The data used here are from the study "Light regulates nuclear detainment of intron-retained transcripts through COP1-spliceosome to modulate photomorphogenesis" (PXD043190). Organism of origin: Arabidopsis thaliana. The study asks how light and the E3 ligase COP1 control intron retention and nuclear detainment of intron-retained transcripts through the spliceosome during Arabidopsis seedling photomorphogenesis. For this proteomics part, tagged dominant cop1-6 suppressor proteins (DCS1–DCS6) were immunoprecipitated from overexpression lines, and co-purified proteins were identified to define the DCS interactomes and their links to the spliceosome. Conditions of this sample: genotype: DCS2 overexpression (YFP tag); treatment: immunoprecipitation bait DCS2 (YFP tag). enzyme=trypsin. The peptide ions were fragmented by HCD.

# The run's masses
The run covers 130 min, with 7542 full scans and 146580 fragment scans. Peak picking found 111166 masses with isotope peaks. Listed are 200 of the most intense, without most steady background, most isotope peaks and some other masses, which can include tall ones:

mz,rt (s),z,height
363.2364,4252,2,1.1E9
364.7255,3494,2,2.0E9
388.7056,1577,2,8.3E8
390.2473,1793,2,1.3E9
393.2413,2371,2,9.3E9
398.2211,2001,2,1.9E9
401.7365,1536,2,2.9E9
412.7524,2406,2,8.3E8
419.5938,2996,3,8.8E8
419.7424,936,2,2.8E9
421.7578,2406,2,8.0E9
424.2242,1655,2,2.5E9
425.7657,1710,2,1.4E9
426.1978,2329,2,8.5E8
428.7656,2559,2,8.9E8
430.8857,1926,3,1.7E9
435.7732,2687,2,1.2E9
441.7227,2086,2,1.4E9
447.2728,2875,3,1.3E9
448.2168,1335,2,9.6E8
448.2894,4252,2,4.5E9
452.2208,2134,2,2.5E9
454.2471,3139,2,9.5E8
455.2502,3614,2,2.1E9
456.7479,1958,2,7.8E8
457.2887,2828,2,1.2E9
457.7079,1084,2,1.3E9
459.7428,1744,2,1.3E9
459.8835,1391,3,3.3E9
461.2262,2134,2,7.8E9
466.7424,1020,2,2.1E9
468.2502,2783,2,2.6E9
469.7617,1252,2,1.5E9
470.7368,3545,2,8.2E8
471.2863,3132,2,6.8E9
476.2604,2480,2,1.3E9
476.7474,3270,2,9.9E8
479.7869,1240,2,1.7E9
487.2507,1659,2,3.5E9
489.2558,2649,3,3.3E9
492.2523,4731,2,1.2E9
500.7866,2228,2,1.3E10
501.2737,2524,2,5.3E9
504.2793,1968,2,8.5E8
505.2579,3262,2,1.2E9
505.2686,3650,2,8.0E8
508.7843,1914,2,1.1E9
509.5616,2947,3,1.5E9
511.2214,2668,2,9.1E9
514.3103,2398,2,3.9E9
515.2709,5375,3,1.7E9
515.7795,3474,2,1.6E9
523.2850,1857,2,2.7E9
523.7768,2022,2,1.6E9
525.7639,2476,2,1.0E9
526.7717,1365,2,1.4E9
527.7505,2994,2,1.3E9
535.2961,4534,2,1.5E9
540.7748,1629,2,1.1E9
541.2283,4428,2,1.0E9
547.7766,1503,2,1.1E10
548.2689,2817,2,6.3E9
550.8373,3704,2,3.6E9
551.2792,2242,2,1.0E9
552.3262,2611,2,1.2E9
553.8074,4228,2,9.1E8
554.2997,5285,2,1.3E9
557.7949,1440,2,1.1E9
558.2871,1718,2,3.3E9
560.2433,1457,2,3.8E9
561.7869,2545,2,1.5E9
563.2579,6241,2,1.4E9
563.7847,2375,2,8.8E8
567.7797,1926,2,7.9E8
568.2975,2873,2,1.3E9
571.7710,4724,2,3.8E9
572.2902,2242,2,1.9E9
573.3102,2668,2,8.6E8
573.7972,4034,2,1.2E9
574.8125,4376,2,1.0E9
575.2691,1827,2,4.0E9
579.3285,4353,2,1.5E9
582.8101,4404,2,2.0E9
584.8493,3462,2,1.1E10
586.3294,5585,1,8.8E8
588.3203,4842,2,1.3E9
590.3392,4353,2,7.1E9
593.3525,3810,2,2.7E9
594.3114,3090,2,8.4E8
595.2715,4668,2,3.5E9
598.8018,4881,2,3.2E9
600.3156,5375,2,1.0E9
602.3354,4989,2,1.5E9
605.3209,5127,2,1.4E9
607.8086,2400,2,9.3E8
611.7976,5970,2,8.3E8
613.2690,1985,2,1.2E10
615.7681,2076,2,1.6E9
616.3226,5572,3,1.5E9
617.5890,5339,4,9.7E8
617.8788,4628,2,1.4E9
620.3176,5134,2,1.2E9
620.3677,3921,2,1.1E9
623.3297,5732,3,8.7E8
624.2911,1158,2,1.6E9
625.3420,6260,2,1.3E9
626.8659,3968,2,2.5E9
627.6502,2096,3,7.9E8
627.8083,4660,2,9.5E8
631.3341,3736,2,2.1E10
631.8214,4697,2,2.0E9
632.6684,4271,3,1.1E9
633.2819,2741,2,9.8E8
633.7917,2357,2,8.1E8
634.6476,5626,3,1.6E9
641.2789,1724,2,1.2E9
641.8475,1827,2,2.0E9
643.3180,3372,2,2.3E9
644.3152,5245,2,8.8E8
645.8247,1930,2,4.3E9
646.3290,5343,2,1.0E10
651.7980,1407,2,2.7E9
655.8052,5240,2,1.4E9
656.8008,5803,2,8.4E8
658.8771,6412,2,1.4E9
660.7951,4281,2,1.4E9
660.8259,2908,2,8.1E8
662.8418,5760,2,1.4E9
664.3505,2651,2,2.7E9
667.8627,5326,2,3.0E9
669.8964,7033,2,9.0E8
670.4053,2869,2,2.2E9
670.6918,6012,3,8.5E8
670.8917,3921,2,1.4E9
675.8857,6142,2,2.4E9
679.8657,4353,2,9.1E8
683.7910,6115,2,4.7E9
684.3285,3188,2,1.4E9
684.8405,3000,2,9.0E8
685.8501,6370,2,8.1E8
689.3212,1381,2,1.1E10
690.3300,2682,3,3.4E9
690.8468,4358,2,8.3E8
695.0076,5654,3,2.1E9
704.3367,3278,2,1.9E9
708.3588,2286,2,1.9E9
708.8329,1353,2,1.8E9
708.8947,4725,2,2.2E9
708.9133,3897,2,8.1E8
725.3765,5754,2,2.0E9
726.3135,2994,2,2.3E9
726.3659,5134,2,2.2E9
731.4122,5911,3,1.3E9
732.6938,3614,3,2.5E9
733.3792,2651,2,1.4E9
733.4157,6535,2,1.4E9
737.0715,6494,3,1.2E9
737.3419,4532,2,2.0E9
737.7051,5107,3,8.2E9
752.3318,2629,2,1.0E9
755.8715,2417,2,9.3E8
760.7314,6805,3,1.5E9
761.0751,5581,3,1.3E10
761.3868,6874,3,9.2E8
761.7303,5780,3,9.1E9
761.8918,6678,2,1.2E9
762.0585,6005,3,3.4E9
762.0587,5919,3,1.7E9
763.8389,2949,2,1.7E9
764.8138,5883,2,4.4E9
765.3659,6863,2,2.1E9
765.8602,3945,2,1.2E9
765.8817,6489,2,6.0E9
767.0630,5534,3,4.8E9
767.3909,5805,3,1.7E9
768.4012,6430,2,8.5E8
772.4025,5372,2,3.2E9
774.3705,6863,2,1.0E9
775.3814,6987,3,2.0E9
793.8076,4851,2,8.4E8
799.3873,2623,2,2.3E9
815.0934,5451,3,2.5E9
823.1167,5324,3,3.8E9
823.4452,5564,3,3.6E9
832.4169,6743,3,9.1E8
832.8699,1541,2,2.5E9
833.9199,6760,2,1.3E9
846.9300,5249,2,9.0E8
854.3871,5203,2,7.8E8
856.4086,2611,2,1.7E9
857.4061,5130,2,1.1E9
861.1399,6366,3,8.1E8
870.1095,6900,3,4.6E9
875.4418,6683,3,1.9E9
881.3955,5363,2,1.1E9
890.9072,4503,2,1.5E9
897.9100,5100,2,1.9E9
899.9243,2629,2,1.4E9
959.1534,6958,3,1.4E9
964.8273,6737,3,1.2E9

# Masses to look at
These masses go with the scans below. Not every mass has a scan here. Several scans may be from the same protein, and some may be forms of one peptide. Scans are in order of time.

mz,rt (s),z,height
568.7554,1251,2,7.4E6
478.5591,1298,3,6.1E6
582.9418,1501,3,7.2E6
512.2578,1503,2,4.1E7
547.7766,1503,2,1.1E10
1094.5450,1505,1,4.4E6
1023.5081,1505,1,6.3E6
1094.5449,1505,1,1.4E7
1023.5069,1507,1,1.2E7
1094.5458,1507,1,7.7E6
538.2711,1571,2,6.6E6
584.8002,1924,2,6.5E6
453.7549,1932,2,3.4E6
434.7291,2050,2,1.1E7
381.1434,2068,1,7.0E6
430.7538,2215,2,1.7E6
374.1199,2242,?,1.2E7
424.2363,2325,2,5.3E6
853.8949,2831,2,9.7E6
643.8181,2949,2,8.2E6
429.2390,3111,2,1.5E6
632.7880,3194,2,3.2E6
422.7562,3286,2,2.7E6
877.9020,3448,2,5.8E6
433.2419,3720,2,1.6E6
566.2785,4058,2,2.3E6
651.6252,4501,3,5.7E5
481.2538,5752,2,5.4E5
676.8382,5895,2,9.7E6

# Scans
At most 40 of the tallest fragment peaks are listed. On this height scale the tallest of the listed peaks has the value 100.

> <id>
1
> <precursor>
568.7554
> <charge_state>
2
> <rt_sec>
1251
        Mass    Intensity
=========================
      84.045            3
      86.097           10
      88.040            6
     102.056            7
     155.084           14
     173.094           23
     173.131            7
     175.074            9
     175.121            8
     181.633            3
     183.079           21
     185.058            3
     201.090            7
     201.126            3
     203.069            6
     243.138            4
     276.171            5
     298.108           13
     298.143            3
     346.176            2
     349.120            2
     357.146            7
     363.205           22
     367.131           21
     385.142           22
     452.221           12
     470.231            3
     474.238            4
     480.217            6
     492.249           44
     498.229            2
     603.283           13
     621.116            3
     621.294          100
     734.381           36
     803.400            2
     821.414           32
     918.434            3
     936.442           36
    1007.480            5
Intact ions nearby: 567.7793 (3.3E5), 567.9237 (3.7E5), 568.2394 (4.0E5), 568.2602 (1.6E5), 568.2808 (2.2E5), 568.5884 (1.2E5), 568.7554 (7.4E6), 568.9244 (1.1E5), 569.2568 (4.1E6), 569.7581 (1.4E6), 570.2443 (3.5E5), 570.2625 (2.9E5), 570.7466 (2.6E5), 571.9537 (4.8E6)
Peptide call: EADSLEESTR
ID confidence: 99%
Peak assignments:
ion	m/z
y5	621.294
y4	492.249
y6	734.381
y8	936.442
y7	821.414
a2	173.094
b4-H2O	385.142
y3	363.205
b2-H2O	183.079
y5-H2O	603.283
b3-H2O	298.108
Imm-L/I	86.097
internal-DS-CO	175.074
y1	175.121
a1	102.056
b2	201.090
internal-SL-CO	173.131
internal-DS	203.069
Imm-D	88.040
y2	276.171
y9	1007.480
internal-LE	243.138
y4-H2O	474.238
Imm-E-H2O	84.045
y8-H2O	918.434
internal-DS-H2O	185.058
internal-SL	201.126
y7-H2O	803.400
y3-NH3	346.176
b5-H2O	498.229

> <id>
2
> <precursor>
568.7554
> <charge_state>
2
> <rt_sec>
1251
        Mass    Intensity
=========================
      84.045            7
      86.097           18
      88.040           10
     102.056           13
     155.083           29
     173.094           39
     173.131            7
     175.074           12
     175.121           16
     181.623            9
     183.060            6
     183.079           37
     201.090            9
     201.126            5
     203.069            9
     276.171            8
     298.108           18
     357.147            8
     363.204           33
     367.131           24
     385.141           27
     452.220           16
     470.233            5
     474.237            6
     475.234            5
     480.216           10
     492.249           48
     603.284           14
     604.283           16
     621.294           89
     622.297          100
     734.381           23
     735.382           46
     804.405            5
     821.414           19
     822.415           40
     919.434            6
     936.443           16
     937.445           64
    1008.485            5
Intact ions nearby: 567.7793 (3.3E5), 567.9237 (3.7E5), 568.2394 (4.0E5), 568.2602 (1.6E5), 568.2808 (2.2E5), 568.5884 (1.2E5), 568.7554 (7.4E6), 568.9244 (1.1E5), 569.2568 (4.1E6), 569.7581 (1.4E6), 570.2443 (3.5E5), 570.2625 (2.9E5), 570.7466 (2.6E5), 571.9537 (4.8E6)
Same precursor as scan 1 and at about the same time. The peaks in common include scan 1's y1, y2, y3, y4, y5, y6, y7 and y8.
Peptide call: EADSLEESTR
ID confidence: 99%
Peak assignments:
ion	m/z
y5	621.294
y4	492.249
a2	173.094
b2-H2O	183.079
y3	363.204
b4-H2O	385.141
y6	734.381
y7	821.414
b3-H2O	298.108
Imm-L/I	86.097
y1	175.121
y8	936.443
y5-H2O	603.284
a1	102.056
internal-DS-CO	175.074
Imm-D	88.040
b2	201.090
internal-DS	203.069
y2	276.171
Imm-E-H2O	84.045
internal-SL-CO	173.131
y4-H2O	474.237
internal-SL	201.126

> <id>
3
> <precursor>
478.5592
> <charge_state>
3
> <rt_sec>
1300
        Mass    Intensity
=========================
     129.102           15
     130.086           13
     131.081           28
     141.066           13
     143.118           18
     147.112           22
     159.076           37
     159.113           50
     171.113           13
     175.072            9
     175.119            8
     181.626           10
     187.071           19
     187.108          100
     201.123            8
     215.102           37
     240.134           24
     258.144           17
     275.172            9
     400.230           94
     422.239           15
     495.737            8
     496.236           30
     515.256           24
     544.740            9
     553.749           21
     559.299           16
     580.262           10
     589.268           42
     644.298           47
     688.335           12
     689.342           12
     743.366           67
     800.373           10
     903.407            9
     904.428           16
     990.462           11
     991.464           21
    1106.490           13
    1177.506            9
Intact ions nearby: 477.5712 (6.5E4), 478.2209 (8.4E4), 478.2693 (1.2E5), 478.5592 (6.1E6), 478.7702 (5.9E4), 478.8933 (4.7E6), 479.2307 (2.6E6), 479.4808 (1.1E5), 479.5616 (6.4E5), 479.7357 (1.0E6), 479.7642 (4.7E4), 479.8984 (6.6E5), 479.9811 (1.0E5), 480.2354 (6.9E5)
Peptide call: ASVADSSQEHFQK
ID confidence: 99%
Peak assignments:
ion	m/z
b2	159.076
a2	131.081
b3-H2O	240.134
y1	147.112
b3	258.144
y4	559.299
y1-H2O	129.102
y3	422.239
y1-NH3	130.086
b2-H2O	141.066
y5	688.335
y8	990.462
b11++	580.262
y9-NH3++	544.740
y2	275.172
y8++	495.737

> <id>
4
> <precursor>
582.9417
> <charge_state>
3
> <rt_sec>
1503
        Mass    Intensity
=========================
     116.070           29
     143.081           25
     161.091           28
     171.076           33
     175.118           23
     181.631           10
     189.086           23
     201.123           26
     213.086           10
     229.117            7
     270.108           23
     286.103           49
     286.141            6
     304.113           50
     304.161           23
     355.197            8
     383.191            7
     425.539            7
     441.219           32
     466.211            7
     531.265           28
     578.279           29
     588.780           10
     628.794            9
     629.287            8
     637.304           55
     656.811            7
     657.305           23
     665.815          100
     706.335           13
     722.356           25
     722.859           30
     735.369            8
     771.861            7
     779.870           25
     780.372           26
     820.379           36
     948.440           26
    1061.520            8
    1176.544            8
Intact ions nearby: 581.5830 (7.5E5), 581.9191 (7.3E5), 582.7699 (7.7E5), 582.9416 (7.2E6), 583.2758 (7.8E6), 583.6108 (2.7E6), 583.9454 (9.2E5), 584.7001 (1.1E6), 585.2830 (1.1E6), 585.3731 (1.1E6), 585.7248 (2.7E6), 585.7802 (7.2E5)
Peptide call: STDLGPDLQNQHHER
ID confidence: 99%
Peak assignments:
ion	m/z
y11++	665.815
y10++	637.304
b3	304.113
b3-H2O	286.103
y6	820.379
b2-H2O	171.076
y3	441.219
y12++ M+1	722.859
y4	578.279
y8++	531.265
a2	161.091
y13++ M+1	780.372
y7	948.440
internal-DL-CO	201.123
y12++	722.356
y13++	779.870
b2	189.086
y1	175.118
y11-NH3++	657.305
y2	304.161
internal-GPD	270.108
y5	706.335
internal-PD	213.086
y9++	588.780
y10-NH3++	628.794
y8	1061.520
y9	1176.544
y11-H2O++	656.811
internal-DLGP	383.191
y7-NH3++	466.211
internal-DL	229.117
internal-DLG	286.141

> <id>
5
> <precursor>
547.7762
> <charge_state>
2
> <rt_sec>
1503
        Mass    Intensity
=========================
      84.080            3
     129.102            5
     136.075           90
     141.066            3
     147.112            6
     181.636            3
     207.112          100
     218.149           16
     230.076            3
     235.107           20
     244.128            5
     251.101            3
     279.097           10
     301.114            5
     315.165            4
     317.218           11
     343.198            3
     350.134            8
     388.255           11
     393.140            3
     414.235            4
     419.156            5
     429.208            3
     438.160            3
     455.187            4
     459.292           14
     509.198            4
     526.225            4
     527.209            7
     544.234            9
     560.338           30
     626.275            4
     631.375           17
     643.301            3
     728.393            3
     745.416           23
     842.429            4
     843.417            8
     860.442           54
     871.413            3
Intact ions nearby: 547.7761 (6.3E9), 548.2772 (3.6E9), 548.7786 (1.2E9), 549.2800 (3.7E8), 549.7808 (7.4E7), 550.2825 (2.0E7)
Peptide call: AYDNAVSAVGK
ID confidence: 99%
Peak assignments:
ion	m/z
a2	207.112
Imm-Y	136.075
y9	860.442
y6	560.338
y8	745.416
b2	235.107
y7	631.375
internal-YD	279.097
b3	350.134
y9-NH3	843.417
y1	147.112
y1-H2O	129.102
internal-DNA	301.114
y9-H2O	842.429
internal-SAVG	315.165
internal-YD-CO	251.101
internal-DN	230.076
y8-NH3	728.393
Imm-K-NH3	84.080
internal-YDN	393.140

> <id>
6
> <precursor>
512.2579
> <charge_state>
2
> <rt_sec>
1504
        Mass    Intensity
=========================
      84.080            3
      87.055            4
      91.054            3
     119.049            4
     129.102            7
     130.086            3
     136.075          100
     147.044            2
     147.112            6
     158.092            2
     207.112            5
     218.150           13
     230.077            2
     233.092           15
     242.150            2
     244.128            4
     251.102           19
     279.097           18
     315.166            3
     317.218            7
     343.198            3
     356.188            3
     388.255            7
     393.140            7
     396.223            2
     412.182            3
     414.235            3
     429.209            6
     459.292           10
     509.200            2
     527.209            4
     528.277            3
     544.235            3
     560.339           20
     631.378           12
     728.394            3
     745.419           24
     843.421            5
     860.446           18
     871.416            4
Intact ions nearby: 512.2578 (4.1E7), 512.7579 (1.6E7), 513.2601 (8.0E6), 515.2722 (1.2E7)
Relative to scan 5, this peptide measures about 71.04 Da lighter. The two peak together, so the shorter may have broken off the longer in the ion source. Shared peaks include scan 5's y1, y6, y7, y8 and y9. Shifted by that mass: scan 5's b3 to 279.097 (b2 here).
Peptide call: YDNAVSAVGK
ID confidence: 99%
Peak assignments:
ion	m/z
Imm-Y	136.075
y8	745.419
y6	560.339
a2	251.102
y9	860.446
b2	279.097
y7	631.378
b3	393.140
y1-H2O	129.102
y1	147.112
y9-NH3	843.421
Imm-N	87.055
y8-NH3	728.394
internal-SAVG	315.166
Imm-K-NH3	84.080
y1-NH3	130.086
internal-DN	230.077

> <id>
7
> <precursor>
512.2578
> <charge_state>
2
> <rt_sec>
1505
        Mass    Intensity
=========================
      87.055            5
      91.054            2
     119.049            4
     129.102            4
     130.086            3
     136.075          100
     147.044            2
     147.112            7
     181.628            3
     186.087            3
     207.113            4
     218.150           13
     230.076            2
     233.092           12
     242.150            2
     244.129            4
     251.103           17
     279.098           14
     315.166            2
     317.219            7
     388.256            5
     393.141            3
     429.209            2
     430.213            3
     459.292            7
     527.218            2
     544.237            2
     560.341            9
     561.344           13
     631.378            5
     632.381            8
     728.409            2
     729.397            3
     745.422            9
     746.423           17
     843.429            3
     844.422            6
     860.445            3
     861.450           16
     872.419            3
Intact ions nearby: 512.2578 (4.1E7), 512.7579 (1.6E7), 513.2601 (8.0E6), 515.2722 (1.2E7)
The same precursor as scan 6 and at about the same time. Recurring here: that scan's b2, b3, y1, y6, y7, y8 and y9.
Peptide call: YDNAVSAVGK
ID confidence: 99%
Peak assignments:
ion	m/z
Imm-Y	136.075
a2	251.103
b2	279.098
y6	560.341
y8	745.422
y1	147.112
y7	631.378
Imm-N	87.055
y1-H2O	129.102
b3	393.141
y1-NH3	130.086
internal-NA	186.087
y9	860.445
y9-NH3	843.429
internal-SAVG	315.166
internal-DN	230.076

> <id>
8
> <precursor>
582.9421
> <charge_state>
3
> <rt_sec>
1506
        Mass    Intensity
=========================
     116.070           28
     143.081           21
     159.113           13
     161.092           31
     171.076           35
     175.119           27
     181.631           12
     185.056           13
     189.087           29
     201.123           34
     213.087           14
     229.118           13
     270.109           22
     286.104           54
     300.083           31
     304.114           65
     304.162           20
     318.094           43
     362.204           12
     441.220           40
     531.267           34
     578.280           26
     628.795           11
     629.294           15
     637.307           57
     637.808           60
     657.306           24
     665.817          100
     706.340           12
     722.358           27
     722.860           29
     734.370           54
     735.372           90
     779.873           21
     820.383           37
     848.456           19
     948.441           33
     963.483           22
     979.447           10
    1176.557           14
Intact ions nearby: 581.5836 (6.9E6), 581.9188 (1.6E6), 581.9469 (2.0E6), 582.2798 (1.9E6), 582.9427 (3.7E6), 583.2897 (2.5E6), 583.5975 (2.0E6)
Same precursor as scan 4 and at about the same time. The peaks in common include scan 4's y6, y7, y8++, y9, y10++, y11++, y12++ and y13++.
Peptide call: STDLGPDLQNQHHER
ID confidence: 99%
Peak assignments:
ion	m/z
y11++	665.817
b3	304.114
y10++ M+1	637.808
y10++	637.307
b3-H2O	286.104
y3	441.220
y6	820.383
b2-H2O	171.076
y8++	531.267
internal-DL-CO	201.123
y7	948.441
a2	161.092
y12++ M+1	722.860
b2	189.087
y12++	722.358
y1	175.119
y4	578.280
y11-NH3++	657.306
internal-GPD	270.109
y13++	779.873
y2	304.162
y10-NH3++ M+1	629.294
internal-PD	213.087
y9	1176.557
internal-DL	229.118
y5	706.340
y10-NH3++	628.795

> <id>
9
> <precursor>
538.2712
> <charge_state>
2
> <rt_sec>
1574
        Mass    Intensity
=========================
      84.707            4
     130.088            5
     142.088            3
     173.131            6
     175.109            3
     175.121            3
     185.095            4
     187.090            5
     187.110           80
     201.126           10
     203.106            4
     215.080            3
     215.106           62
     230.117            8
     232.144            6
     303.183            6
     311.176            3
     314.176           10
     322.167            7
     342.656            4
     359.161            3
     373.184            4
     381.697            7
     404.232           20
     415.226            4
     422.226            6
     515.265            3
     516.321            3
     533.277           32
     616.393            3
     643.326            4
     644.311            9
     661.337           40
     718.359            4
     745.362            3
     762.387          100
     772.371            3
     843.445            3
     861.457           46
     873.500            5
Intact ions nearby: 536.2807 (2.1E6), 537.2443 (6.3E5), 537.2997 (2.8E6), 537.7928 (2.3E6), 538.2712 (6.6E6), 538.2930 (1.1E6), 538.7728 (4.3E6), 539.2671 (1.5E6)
Peptide call: DVVTQETAGR
ID confidence: 99%
Peak assignments:
ion	m/z
y7	762.387
a2	187.110
b2	215.106
y8	861.457
y6	661.337
y5	533.277
y4	404.232
internal-VT	201.126
b3	314.176
y6-NH3	644.311
internal-TQ	230.117
y6-H2O++	322.167
y7++	381.697
y3	303.183
y2	232.144
internal-VT-CO	173.131
y8-H2O++	422.226
y7-NH3++	373.184
b4	415.226
y6-H2O	643.326
y5-H2O	515.265
y1	175.121
y7-NH3	745.362
y8-H2O	843.445
internal-TQE	359.161

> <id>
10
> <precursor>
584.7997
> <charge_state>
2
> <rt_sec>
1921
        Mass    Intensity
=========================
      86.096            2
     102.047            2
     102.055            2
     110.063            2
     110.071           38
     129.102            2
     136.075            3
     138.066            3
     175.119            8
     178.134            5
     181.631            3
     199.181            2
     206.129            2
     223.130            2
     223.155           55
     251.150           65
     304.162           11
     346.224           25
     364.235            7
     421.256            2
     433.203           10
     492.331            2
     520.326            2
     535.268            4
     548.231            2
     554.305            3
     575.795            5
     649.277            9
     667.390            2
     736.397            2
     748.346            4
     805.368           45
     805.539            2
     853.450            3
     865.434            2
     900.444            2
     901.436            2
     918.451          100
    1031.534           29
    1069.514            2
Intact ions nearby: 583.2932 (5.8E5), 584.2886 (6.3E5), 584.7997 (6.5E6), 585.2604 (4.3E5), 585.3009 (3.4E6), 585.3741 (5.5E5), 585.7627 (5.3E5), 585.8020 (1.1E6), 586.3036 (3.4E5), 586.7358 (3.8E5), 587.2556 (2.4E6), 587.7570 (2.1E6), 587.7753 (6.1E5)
Peptide call: HLLGVTDEER
ID confidence: 99%
Peak assignments:
ion	m/z
y8	918.451
b2	251.150
a2	223.155
y7	805.368
Imm-H	110.071
y9	1031.534
b3-H2O	346.224
y2	304.162
y3	433.203
y5	649.277
y1	175.119
b3	364.235
prec-H2O++	575.795
y6	748.346
y8-H2O	900.444
y4	548.231
b8	865.434
b4	421.256
Imm-L/I	86.096
b5	520.326
Imm-E	102.055
b7	736.397
a5	492.331

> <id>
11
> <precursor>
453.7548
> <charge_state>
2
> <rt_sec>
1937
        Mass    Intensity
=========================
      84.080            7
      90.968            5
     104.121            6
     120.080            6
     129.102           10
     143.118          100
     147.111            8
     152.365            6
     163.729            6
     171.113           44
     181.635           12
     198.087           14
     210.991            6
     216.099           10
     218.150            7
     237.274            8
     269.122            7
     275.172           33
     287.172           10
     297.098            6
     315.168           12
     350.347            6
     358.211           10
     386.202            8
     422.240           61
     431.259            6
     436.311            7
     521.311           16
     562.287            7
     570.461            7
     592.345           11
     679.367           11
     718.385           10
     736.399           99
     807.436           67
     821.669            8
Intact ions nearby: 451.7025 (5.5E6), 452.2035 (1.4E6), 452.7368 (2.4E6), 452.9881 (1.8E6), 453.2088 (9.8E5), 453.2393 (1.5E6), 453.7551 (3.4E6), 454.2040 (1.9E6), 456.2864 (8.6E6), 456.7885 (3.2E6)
Peptide call: VAGSAVFGAK
ID confidence: 99%
Peak assignments:
ion	m/z
a2	143.118
y8	736.399
y9	807.436
y4	422.240
b2	171.113
y3	275.172
y5	521.311
internal-AGS-H2O	198.087
b4	315.168
y6	592.345
internal-AGS	216.099
y1-H2O	129.102
a5	358.211
y8-H2O	718.385
a4	287.172
y1	147.111
b5	386.202
Imm-K-NH3	84.080
y2	218.150
Imm-F	120.080

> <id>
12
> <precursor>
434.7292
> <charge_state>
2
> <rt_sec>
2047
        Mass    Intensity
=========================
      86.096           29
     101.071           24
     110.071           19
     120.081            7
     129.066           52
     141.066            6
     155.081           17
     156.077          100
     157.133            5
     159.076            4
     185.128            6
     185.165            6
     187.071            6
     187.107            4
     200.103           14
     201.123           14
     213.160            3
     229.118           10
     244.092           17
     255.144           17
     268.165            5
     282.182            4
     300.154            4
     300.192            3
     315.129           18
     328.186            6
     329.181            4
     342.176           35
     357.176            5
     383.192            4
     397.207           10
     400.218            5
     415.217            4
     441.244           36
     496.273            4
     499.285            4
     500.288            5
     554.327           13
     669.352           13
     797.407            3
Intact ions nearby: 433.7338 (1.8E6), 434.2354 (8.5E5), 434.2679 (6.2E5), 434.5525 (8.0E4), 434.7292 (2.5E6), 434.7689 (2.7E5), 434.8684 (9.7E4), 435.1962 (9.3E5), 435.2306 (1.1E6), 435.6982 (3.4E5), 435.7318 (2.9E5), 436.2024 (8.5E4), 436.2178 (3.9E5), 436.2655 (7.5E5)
Peptide call: AGADIVSVH
ID confidence: 99%
Peak assignments:
ion	m/z
y1	156.077
b2	129.066
y4	441.244
y3	342.176
Imm-L/I	86.096
a2	101.071
Imm-H	110.071
b4	315.129
internal-GAD	244.092
y2	255.144
internal-DI-CO	201.123
b3	200.103
y6	669.352
y5	554.327
internal-DI	229.118
internal-AD	187.071
internal-IV-CO	185.165
internal-DIV	328.186
internal-GADI	357.176
internal-IVS-H2O	282.182
internal-ADI	300.154
internal-AD-CO	159.076
internal-VS	187.107
internal-DIVS	415.217
internal-IV	213.160
y8	797.407
internal-IVS	300.192

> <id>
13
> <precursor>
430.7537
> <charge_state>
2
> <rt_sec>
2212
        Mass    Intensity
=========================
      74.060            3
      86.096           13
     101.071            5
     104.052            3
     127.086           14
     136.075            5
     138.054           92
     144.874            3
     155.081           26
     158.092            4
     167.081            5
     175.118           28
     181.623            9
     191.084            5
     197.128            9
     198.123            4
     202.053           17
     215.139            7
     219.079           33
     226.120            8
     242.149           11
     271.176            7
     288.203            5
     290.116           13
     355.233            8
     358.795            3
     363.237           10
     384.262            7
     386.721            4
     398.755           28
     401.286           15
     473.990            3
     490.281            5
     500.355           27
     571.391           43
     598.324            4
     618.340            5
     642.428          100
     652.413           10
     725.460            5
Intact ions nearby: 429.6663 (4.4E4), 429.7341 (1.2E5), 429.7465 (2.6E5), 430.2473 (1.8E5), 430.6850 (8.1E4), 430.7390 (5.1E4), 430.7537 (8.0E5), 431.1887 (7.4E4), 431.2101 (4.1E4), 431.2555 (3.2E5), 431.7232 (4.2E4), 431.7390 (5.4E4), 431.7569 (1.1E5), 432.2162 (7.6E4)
Peptide call: AM[Oxidation]AAVLLR
ID confidence: 99%
Peak assignments:
ion	m/z
y6	642.428
y5	571.391
b2	219.079
prec-CH4SO++	398.755
y1	175.118
y4	500.355
b2-CH4SO	155.081
y3	401.286
Imm-L/I	86.096
b3	290.116
internal-AAV	242.149
internal-AAVL	355.233
b3-CH4SO	226.120
y2-NH3	271.176
y3-NH3	384.262
y2	288.203
a2	191.084
y1-NH3	158.092
y7-NH3++	386.721
Imm-M	104.052

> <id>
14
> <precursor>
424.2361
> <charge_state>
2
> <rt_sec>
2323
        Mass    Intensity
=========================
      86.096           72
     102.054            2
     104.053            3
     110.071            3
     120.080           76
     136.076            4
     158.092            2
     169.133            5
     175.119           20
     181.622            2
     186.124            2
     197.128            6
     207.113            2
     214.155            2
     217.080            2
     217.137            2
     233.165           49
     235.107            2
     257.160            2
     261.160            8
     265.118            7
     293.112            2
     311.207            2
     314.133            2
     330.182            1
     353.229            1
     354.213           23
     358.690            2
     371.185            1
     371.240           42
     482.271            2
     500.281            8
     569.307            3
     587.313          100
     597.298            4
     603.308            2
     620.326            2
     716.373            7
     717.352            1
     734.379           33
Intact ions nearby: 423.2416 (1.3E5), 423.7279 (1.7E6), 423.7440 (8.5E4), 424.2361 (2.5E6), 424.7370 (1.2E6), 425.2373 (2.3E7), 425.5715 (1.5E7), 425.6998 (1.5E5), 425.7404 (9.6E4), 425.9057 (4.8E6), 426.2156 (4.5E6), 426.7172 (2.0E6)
Peptide call: LFSEPVR
ID confidence: 99%
Peak assignments:
ion	m/z
y5	587.313
Imm-F	120.080
Imm-L/I	86.096
a2	233.165
y3	371.240
y6	734.379
y3-NH3	354.213
y1	175.119
b2	261.160
y4	500.281
y6-H2O	716.373
internal-PV	197.128
internal-PV-CO	169.133
y5-H2O	569.307
y2-NH3	257.160
y4-H2O	482.271
y1-NH3	158.092
internal-SEP	314.133
Imm-E	102.054
internal-FS	235.107
internal-SE	217.080
internal-FS-CO	207.113
y6-H2O++	358.690
b3-H2O	330.182
y3-H2O	353.229
y6-NH3	717.352

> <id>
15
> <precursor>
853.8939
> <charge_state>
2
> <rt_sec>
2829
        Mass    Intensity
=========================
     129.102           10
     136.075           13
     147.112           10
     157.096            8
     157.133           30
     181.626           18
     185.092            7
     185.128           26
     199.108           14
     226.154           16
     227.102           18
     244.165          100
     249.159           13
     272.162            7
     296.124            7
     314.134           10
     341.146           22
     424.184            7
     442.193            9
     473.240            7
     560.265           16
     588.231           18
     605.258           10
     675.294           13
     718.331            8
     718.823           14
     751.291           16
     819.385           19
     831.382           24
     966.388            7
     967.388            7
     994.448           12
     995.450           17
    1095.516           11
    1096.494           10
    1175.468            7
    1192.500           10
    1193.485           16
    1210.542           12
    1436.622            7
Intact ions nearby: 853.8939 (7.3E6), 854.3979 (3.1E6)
Peptide call: ALSPENTYGVDSGGDPK
ID confidence: 99%
Peak assignments:
ion	m/z
y2	244.165
a2	157.133
b2	185.128
y9	831.382
internal-PEN	341.146
internal-PE	227.102
y6	560.265
y2-H2O	226.154
internal-PE-CO	199.108
y7	675.294
Imm-Y	136.075
y10	994.448
y1	147.112
y12-NH3	1192.500
internal-SPE	314.134
y1-H2O	129.102
internal-PENTY	605.258
internal-PENT	442.193
internal-GV	157.096
b3	272.162
internal-SP	185.092
internal-SPE-H2O	296.124
y5	473.240

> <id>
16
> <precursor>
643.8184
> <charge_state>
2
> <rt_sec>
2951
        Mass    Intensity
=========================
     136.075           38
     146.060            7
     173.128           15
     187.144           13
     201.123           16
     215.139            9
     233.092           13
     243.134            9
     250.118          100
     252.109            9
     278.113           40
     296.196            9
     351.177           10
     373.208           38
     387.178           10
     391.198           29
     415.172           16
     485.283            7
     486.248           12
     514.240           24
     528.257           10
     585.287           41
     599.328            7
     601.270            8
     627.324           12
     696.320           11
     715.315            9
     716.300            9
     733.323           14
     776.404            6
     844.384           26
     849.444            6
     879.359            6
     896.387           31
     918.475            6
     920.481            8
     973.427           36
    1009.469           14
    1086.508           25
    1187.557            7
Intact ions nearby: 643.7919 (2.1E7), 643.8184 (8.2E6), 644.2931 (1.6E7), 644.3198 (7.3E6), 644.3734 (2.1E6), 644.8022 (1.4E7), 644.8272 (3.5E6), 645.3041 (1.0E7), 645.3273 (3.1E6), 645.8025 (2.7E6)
Peptide call: VTIEMQPDPEK
ID confidence: 99%
Peak assignments:
ion	m/z
y5	585.287
y3	373.208
y8	973.427
y7	844.384
y9	1086.508
b2	201.123
a2	173.128
y6-NH3	696.320
b3-H2O	296.196
y10	1187.557

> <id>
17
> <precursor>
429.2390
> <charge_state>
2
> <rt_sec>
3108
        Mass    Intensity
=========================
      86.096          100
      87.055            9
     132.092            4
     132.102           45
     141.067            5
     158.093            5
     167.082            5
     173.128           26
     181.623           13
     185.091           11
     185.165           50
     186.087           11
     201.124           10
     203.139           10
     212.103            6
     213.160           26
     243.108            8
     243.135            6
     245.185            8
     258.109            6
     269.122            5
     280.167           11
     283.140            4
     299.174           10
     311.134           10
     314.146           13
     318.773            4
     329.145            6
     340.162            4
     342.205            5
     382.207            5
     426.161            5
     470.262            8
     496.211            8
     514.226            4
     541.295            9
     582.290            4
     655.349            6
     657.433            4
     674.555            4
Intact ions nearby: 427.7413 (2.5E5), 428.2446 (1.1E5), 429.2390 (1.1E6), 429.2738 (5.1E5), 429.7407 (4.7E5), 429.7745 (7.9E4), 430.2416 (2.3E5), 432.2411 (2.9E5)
Peptide call: VIEAGANAL
ID confidence: 99%
Peak assignments:
ion	m/z
Imm-L/I	86.096
a2	185.165
y1	132.102
b2	213.160
internal-AGAN	314.146
internal-AN	186.087
y2	203.139
y3-H2O	299.174
b6	541.295
Imm-N	87.055
internal-GAN	243.108
b5	470.262
b7	655.349
internal-EAG	258.109
internal-IE	243.135
internal-EAGA	329.145
internal-AN-CO	158.093
b3	342.205

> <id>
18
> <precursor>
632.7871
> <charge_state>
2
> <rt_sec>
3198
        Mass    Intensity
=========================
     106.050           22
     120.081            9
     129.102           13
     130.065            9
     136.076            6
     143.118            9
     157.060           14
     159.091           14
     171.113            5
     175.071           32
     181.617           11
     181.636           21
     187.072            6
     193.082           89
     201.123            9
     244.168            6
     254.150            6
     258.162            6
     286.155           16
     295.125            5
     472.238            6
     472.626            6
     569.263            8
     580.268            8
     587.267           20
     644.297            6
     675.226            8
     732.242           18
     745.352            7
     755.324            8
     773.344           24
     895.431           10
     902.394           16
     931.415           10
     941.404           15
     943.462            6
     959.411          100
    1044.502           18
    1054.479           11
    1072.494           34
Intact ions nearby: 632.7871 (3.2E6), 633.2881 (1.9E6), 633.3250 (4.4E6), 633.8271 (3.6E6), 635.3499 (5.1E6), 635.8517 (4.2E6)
Peptide call: KVDEDWEGISS
ID confidence: 99%
Peak assignments:
ion	m/z
b8	959.411
y2	193.082
b9	1072.494
y2-H2O	175.071
b6	773.344
y1	106.050
b5	587.267
a9	1044.502
b7	902.394
b8-H2O	941.404
Imm-W	159.091
b9-H2O	1054.479
a8	931.415
internal-IS	201.123
internal-GI-CO	143.118
b5-H2O	569.263
b10++	580.268
a6	745.352
b4	472.238
internal-EG	187.072
internal-GI	171.113

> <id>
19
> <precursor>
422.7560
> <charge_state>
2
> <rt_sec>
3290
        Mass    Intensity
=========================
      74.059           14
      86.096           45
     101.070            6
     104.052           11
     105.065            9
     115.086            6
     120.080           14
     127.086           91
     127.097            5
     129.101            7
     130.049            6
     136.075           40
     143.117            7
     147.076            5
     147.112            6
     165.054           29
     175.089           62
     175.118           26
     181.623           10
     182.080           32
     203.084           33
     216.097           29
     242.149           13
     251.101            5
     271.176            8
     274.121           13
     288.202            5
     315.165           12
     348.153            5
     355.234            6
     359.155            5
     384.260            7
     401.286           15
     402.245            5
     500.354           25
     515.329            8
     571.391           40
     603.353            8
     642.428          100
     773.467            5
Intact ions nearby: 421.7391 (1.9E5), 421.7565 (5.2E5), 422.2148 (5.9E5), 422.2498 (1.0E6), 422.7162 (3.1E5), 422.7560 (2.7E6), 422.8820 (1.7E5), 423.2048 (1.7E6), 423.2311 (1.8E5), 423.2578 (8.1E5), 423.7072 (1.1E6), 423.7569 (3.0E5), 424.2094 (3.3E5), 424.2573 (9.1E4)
Relative to scan 13, this peptide measures about 16.00 Da lighter. The peaks in common include scan 13's y1, y2, y3, y4, y5 and y6. Moved by the same mass: scan 13's b2 to 203.084, b3 to 274.121.
Peptide call: AMAAVLLR
ID confidence: 99%
Peak assignments:
ion	m/z
y6	642.428
a2	175.089
Imm-L/I	86.096
y5	571.391
b2	203.084
y1	175.118
y4	500.354
y3	401.286
internal-AAV	242.149
b3	274.121
Imm-M	104.052
y2-NH3	271.176
y3-NH3	384.260
internal-AAVL	355.234
y7	773.467
y2	288.202

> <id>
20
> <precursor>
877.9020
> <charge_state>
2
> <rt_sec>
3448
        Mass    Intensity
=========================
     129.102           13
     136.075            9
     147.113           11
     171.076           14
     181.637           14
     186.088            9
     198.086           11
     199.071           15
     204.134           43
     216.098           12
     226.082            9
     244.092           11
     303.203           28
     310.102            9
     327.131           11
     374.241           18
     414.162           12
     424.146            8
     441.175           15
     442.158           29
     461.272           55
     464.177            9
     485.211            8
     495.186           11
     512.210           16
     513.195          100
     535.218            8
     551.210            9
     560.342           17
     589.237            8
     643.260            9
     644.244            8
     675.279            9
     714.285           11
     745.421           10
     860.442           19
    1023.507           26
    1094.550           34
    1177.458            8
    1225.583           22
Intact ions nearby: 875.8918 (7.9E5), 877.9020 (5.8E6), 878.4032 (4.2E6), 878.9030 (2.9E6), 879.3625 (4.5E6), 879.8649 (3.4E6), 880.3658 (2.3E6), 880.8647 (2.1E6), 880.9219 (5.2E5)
Against scan 5, this peptide measures about 660.25 Da heavier. The peaks in common include scan 5's y1, y6, y8 and y9.
Peptide call: QSENAMAYDNAVSAVGK
ID confidence: 99%
Peak assignments:
ion	m/z
b5-NH3	513.195
y5	461.272
y2	204.134
y11	1094.550
b4-NH3	442.158
y3	303.203
y10	1023.507
y12	1225.583
y9	860.442
y4	374.241
y6	560.342
b5-H2O	512.210
b4-H2O	441.175
b2-NH3	199.071
y1-H2O	129.102
b2	216.098
b2-H2O	198.086
b7-H2O	714.285
internal-EN	244.092
y1	147.113
b3-H2O	327.131
y8	745.421
Imm-Y	136.075
internal-AYDN	464.177
internal-EN-H2O	226.082
internal-NA	186.088
b11-H2O	1177.458

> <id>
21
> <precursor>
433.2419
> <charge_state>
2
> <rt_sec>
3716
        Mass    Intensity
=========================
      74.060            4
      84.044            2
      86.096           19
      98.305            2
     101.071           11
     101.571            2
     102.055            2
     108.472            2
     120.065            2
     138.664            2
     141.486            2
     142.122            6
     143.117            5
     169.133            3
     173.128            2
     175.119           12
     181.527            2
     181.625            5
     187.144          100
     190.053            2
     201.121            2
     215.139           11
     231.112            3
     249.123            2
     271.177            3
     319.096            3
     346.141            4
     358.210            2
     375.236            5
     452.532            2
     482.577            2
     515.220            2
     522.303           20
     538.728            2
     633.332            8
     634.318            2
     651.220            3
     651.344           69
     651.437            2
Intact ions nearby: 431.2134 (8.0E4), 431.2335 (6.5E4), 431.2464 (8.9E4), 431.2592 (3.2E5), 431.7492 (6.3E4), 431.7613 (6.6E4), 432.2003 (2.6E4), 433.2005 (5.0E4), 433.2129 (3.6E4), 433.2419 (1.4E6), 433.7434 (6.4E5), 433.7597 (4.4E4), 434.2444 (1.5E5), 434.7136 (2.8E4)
Peptide call: TIEFSLR
ID confidence: 95%
Peak assignments:
ion	m/z
a2	187.144
y5	651.344
y4	522.303
Imm-L/I	86.096
y1	175.119
b2	215.139
y5-H2O	633.332
y3	375.236
a1	74.060
y2-NH3	271.177
Imm-E	102.055
y3-NH3	358.210
internal-SL-CO	173.128
y5-NH3	634.318
internal-SL	201.121
Imm-E-H2O	84.044

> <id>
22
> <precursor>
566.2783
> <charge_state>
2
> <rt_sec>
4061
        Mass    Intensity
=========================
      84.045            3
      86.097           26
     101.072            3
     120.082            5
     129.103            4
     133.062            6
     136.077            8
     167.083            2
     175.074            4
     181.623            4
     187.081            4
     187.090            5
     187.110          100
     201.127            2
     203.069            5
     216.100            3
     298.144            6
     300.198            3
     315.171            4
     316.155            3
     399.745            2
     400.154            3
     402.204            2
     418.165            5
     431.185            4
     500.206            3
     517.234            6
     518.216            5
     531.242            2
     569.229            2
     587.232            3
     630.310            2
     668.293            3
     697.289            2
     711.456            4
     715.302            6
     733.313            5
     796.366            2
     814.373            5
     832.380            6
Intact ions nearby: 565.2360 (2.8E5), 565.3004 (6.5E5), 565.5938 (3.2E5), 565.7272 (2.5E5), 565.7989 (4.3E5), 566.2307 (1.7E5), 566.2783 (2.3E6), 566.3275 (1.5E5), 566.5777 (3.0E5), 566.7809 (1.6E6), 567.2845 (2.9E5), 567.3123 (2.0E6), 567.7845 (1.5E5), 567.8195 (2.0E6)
Peptide call: DSIDSSQVLPA
ID confidence: 99%
Peak assignments:
ion	m/z
y2	187.110
Imm-L/I	86.097
b7-H2O	715.302
b3-H2O	298.144
b8	832.380
b2	203.069
b7	733.313
b8-H2O	814.373
internal-DSSQ	418.165
b5	518.216
a2	175.074
b4	431.185
internal-SQV	315.171
y3	300.198
b3	316.155
b5-H2O	500.206
internal-SQ	216.100
Imm-Q-NH3	84.045
Imm-Q	101.072
internal-SSQV	402.204
internal-SI	201.127

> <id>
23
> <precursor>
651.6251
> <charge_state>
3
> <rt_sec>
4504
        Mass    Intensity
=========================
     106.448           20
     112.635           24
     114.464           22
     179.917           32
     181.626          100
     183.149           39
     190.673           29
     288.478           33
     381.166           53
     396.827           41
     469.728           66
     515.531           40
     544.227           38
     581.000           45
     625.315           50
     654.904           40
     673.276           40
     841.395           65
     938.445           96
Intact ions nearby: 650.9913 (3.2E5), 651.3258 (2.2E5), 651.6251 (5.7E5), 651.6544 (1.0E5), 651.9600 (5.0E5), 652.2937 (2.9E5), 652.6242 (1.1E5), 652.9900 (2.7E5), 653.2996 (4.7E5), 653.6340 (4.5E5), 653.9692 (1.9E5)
Peptide call: GWHYELNDPSEDISYK
ID confidence: 90%
Peak assignments:
ion	m/z
y8	938.445
y8++	469.728
y7	841.395
b3	381.166
y5	625.315
b5	673.276
b4	544.227

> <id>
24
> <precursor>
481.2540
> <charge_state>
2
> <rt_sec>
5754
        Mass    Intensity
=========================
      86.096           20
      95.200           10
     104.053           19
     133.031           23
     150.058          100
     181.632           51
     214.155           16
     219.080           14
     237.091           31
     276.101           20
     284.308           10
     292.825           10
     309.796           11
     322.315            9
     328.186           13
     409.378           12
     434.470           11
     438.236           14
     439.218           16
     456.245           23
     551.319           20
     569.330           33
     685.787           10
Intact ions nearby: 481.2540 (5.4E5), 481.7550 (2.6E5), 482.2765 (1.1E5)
Peptide call: QLVDIVGSM
ID confidence: 99%
Peak assignments:
ion	m/z
y1	150.058
b5	569.330
y2	237.091
b4	456.245
y3-H2O	276.101
b5-H2O	551.319
Imm-L/I	86.096
Imm-M	104.053
a2	214.155
b4-NH3	439.218
y2-H2O	219.080
b4-H2O	438.236
internal-LVD	328.186

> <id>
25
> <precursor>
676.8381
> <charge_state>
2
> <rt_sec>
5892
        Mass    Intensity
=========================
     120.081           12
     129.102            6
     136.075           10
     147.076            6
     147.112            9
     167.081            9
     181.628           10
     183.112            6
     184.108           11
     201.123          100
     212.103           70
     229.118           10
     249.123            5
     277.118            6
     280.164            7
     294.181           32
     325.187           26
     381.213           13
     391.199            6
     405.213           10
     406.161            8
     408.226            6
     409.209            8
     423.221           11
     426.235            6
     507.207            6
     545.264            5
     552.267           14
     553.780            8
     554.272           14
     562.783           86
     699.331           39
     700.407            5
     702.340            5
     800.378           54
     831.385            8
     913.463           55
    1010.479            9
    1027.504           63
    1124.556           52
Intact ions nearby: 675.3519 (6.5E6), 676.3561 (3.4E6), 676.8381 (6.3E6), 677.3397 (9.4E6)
Peptide call: DIPNLTFEEFK
ID confidence: 99%
Peak assignments:
ion	m/z
a2	201.123
y9++	562.783
internal-PN	212.103
y8	1027.504
y7	913.463
y6	800.378
y9	1124.556
y5	699.331
y2	294.181
internal-IPN	325.187
y9-NH3++	554.272
y4	552.267
Imm-F	120.081
y3	423.221
internal-PN-CO	184.108
y3-H2O	405.213
b2	229.118
y1	147.112
y8-NH3	1010.479
internal-FEE	406.161
y9-H2O++	553.780
internal-PNLT	426.235
y1-H2O	129.102
internal-FE	277.118
internal-TFEE	507.207
internal-PNLTFE	702.340
internal-TF	249.123

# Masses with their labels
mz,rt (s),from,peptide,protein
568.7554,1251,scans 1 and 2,EADSLEESTR,TOG domain-containing protein (A0A654G2K9)
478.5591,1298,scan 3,ASVADSSQEHFQK,TOG domain-containing protein (A0A654G2K9)
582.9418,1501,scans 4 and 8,STDLGPDLQNQHHER,TOG domain-containing protein (A0A654G2K9)
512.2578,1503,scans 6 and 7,YDNAVSAVGK,TOG domain-containing protein (A0A654G2K9)
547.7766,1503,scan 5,AYDNAVSAVGK,TOG domain-containing protein (A0A654G2K9)
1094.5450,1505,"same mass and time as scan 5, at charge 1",AYDNAVSAVGK,TOG domain-containing protein (A0A654G2K9)
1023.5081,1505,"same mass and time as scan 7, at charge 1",YDNAVSAVGK,TOG domain-containing protein (A0A654G2K9)
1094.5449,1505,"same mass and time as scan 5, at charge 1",AYDNAVSAVGK,TOG domain-containing protein (A0A654G2K9)
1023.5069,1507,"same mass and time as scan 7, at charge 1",YDNAVSAVGK,TOG domain-containing protein (A0A654G2K9)
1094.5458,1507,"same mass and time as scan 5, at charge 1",AYDNAVSAVGK,TOG domain-containing protein (A0A654G2K9)
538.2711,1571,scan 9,DVVTQETAGR,TOG domain-containing protein (A0A654G2K9)
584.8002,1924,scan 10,HLLGVTDEER,PREP1
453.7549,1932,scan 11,VAGSAVFGAK,RPE
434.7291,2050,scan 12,AGADIVSVH,RPE
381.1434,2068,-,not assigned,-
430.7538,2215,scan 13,AM[Oxidation]AAVLLR,TOG domain-containing protein (A0A654G2K9)
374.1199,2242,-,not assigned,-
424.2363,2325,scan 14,LFSEPVR,PREP1
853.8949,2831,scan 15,ALSPENTYGVDSGGDPK,PREP1
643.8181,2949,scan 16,VTIEMQPDPEK,PREP1 (or a close relative)
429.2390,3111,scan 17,VIEAGANAL,RPE
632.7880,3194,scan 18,KVDEDWEGISS,PREP1
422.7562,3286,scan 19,AMAAVLLR,TOG domain-containing protein (A0A654G2K9)
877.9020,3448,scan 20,QSENAMAYDNAVSAVGK,TOG domain-containing protein (A0A654G2K9)
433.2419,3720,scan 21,TIEFSLR,PREP1 (or a close relative)
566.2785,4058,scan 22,DSIDSSQVLPA,TOG domain-containing protein (A0A654G2K9)
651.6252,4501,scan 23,GWHYELNDPSEDISYK,PREP1 (or a close relative)
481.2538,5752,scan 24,QLVDIVGSM,TOG domain-containing protein (A0A654G2K9)
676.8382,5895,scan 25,DIPNLTFEEFK,PREP1

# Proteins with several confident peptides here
- Scans 1, 2, 3, 4, 5, 6, 7, 8, 9, 13, 19, 20, 22 and 24: 10 peptides of TOG domain-containing protein (AN1_LOCUS22780, A0A654G2K9). These scans cover residues 75-82, 270-278, 283-292, 447-461, 529-541, 981-997, 1004-1014 and 1069-1078 of its 1116 residues.
- Scans 10, 14, 15, 16, 18, 21, 23 and 25: 8 peptides of Presequence protease 1, chloroplastic/mitochondrial (PREP1, Q9LJL3). These scans cover residues 241-256, 281-308, 360-366, 488-494, 562-572, 818-828 and 1014-1023 of its 1080 residues. 3 of the peptides could also come from a close relative.
- Scans 11, 12 and 17: 3 peptides of Ribulose-5-phosphate-3-epimerase, chloroplastic (RPE, Q9SAU2). These scans cover residues 137-145 and 243-261 of its 281 residues.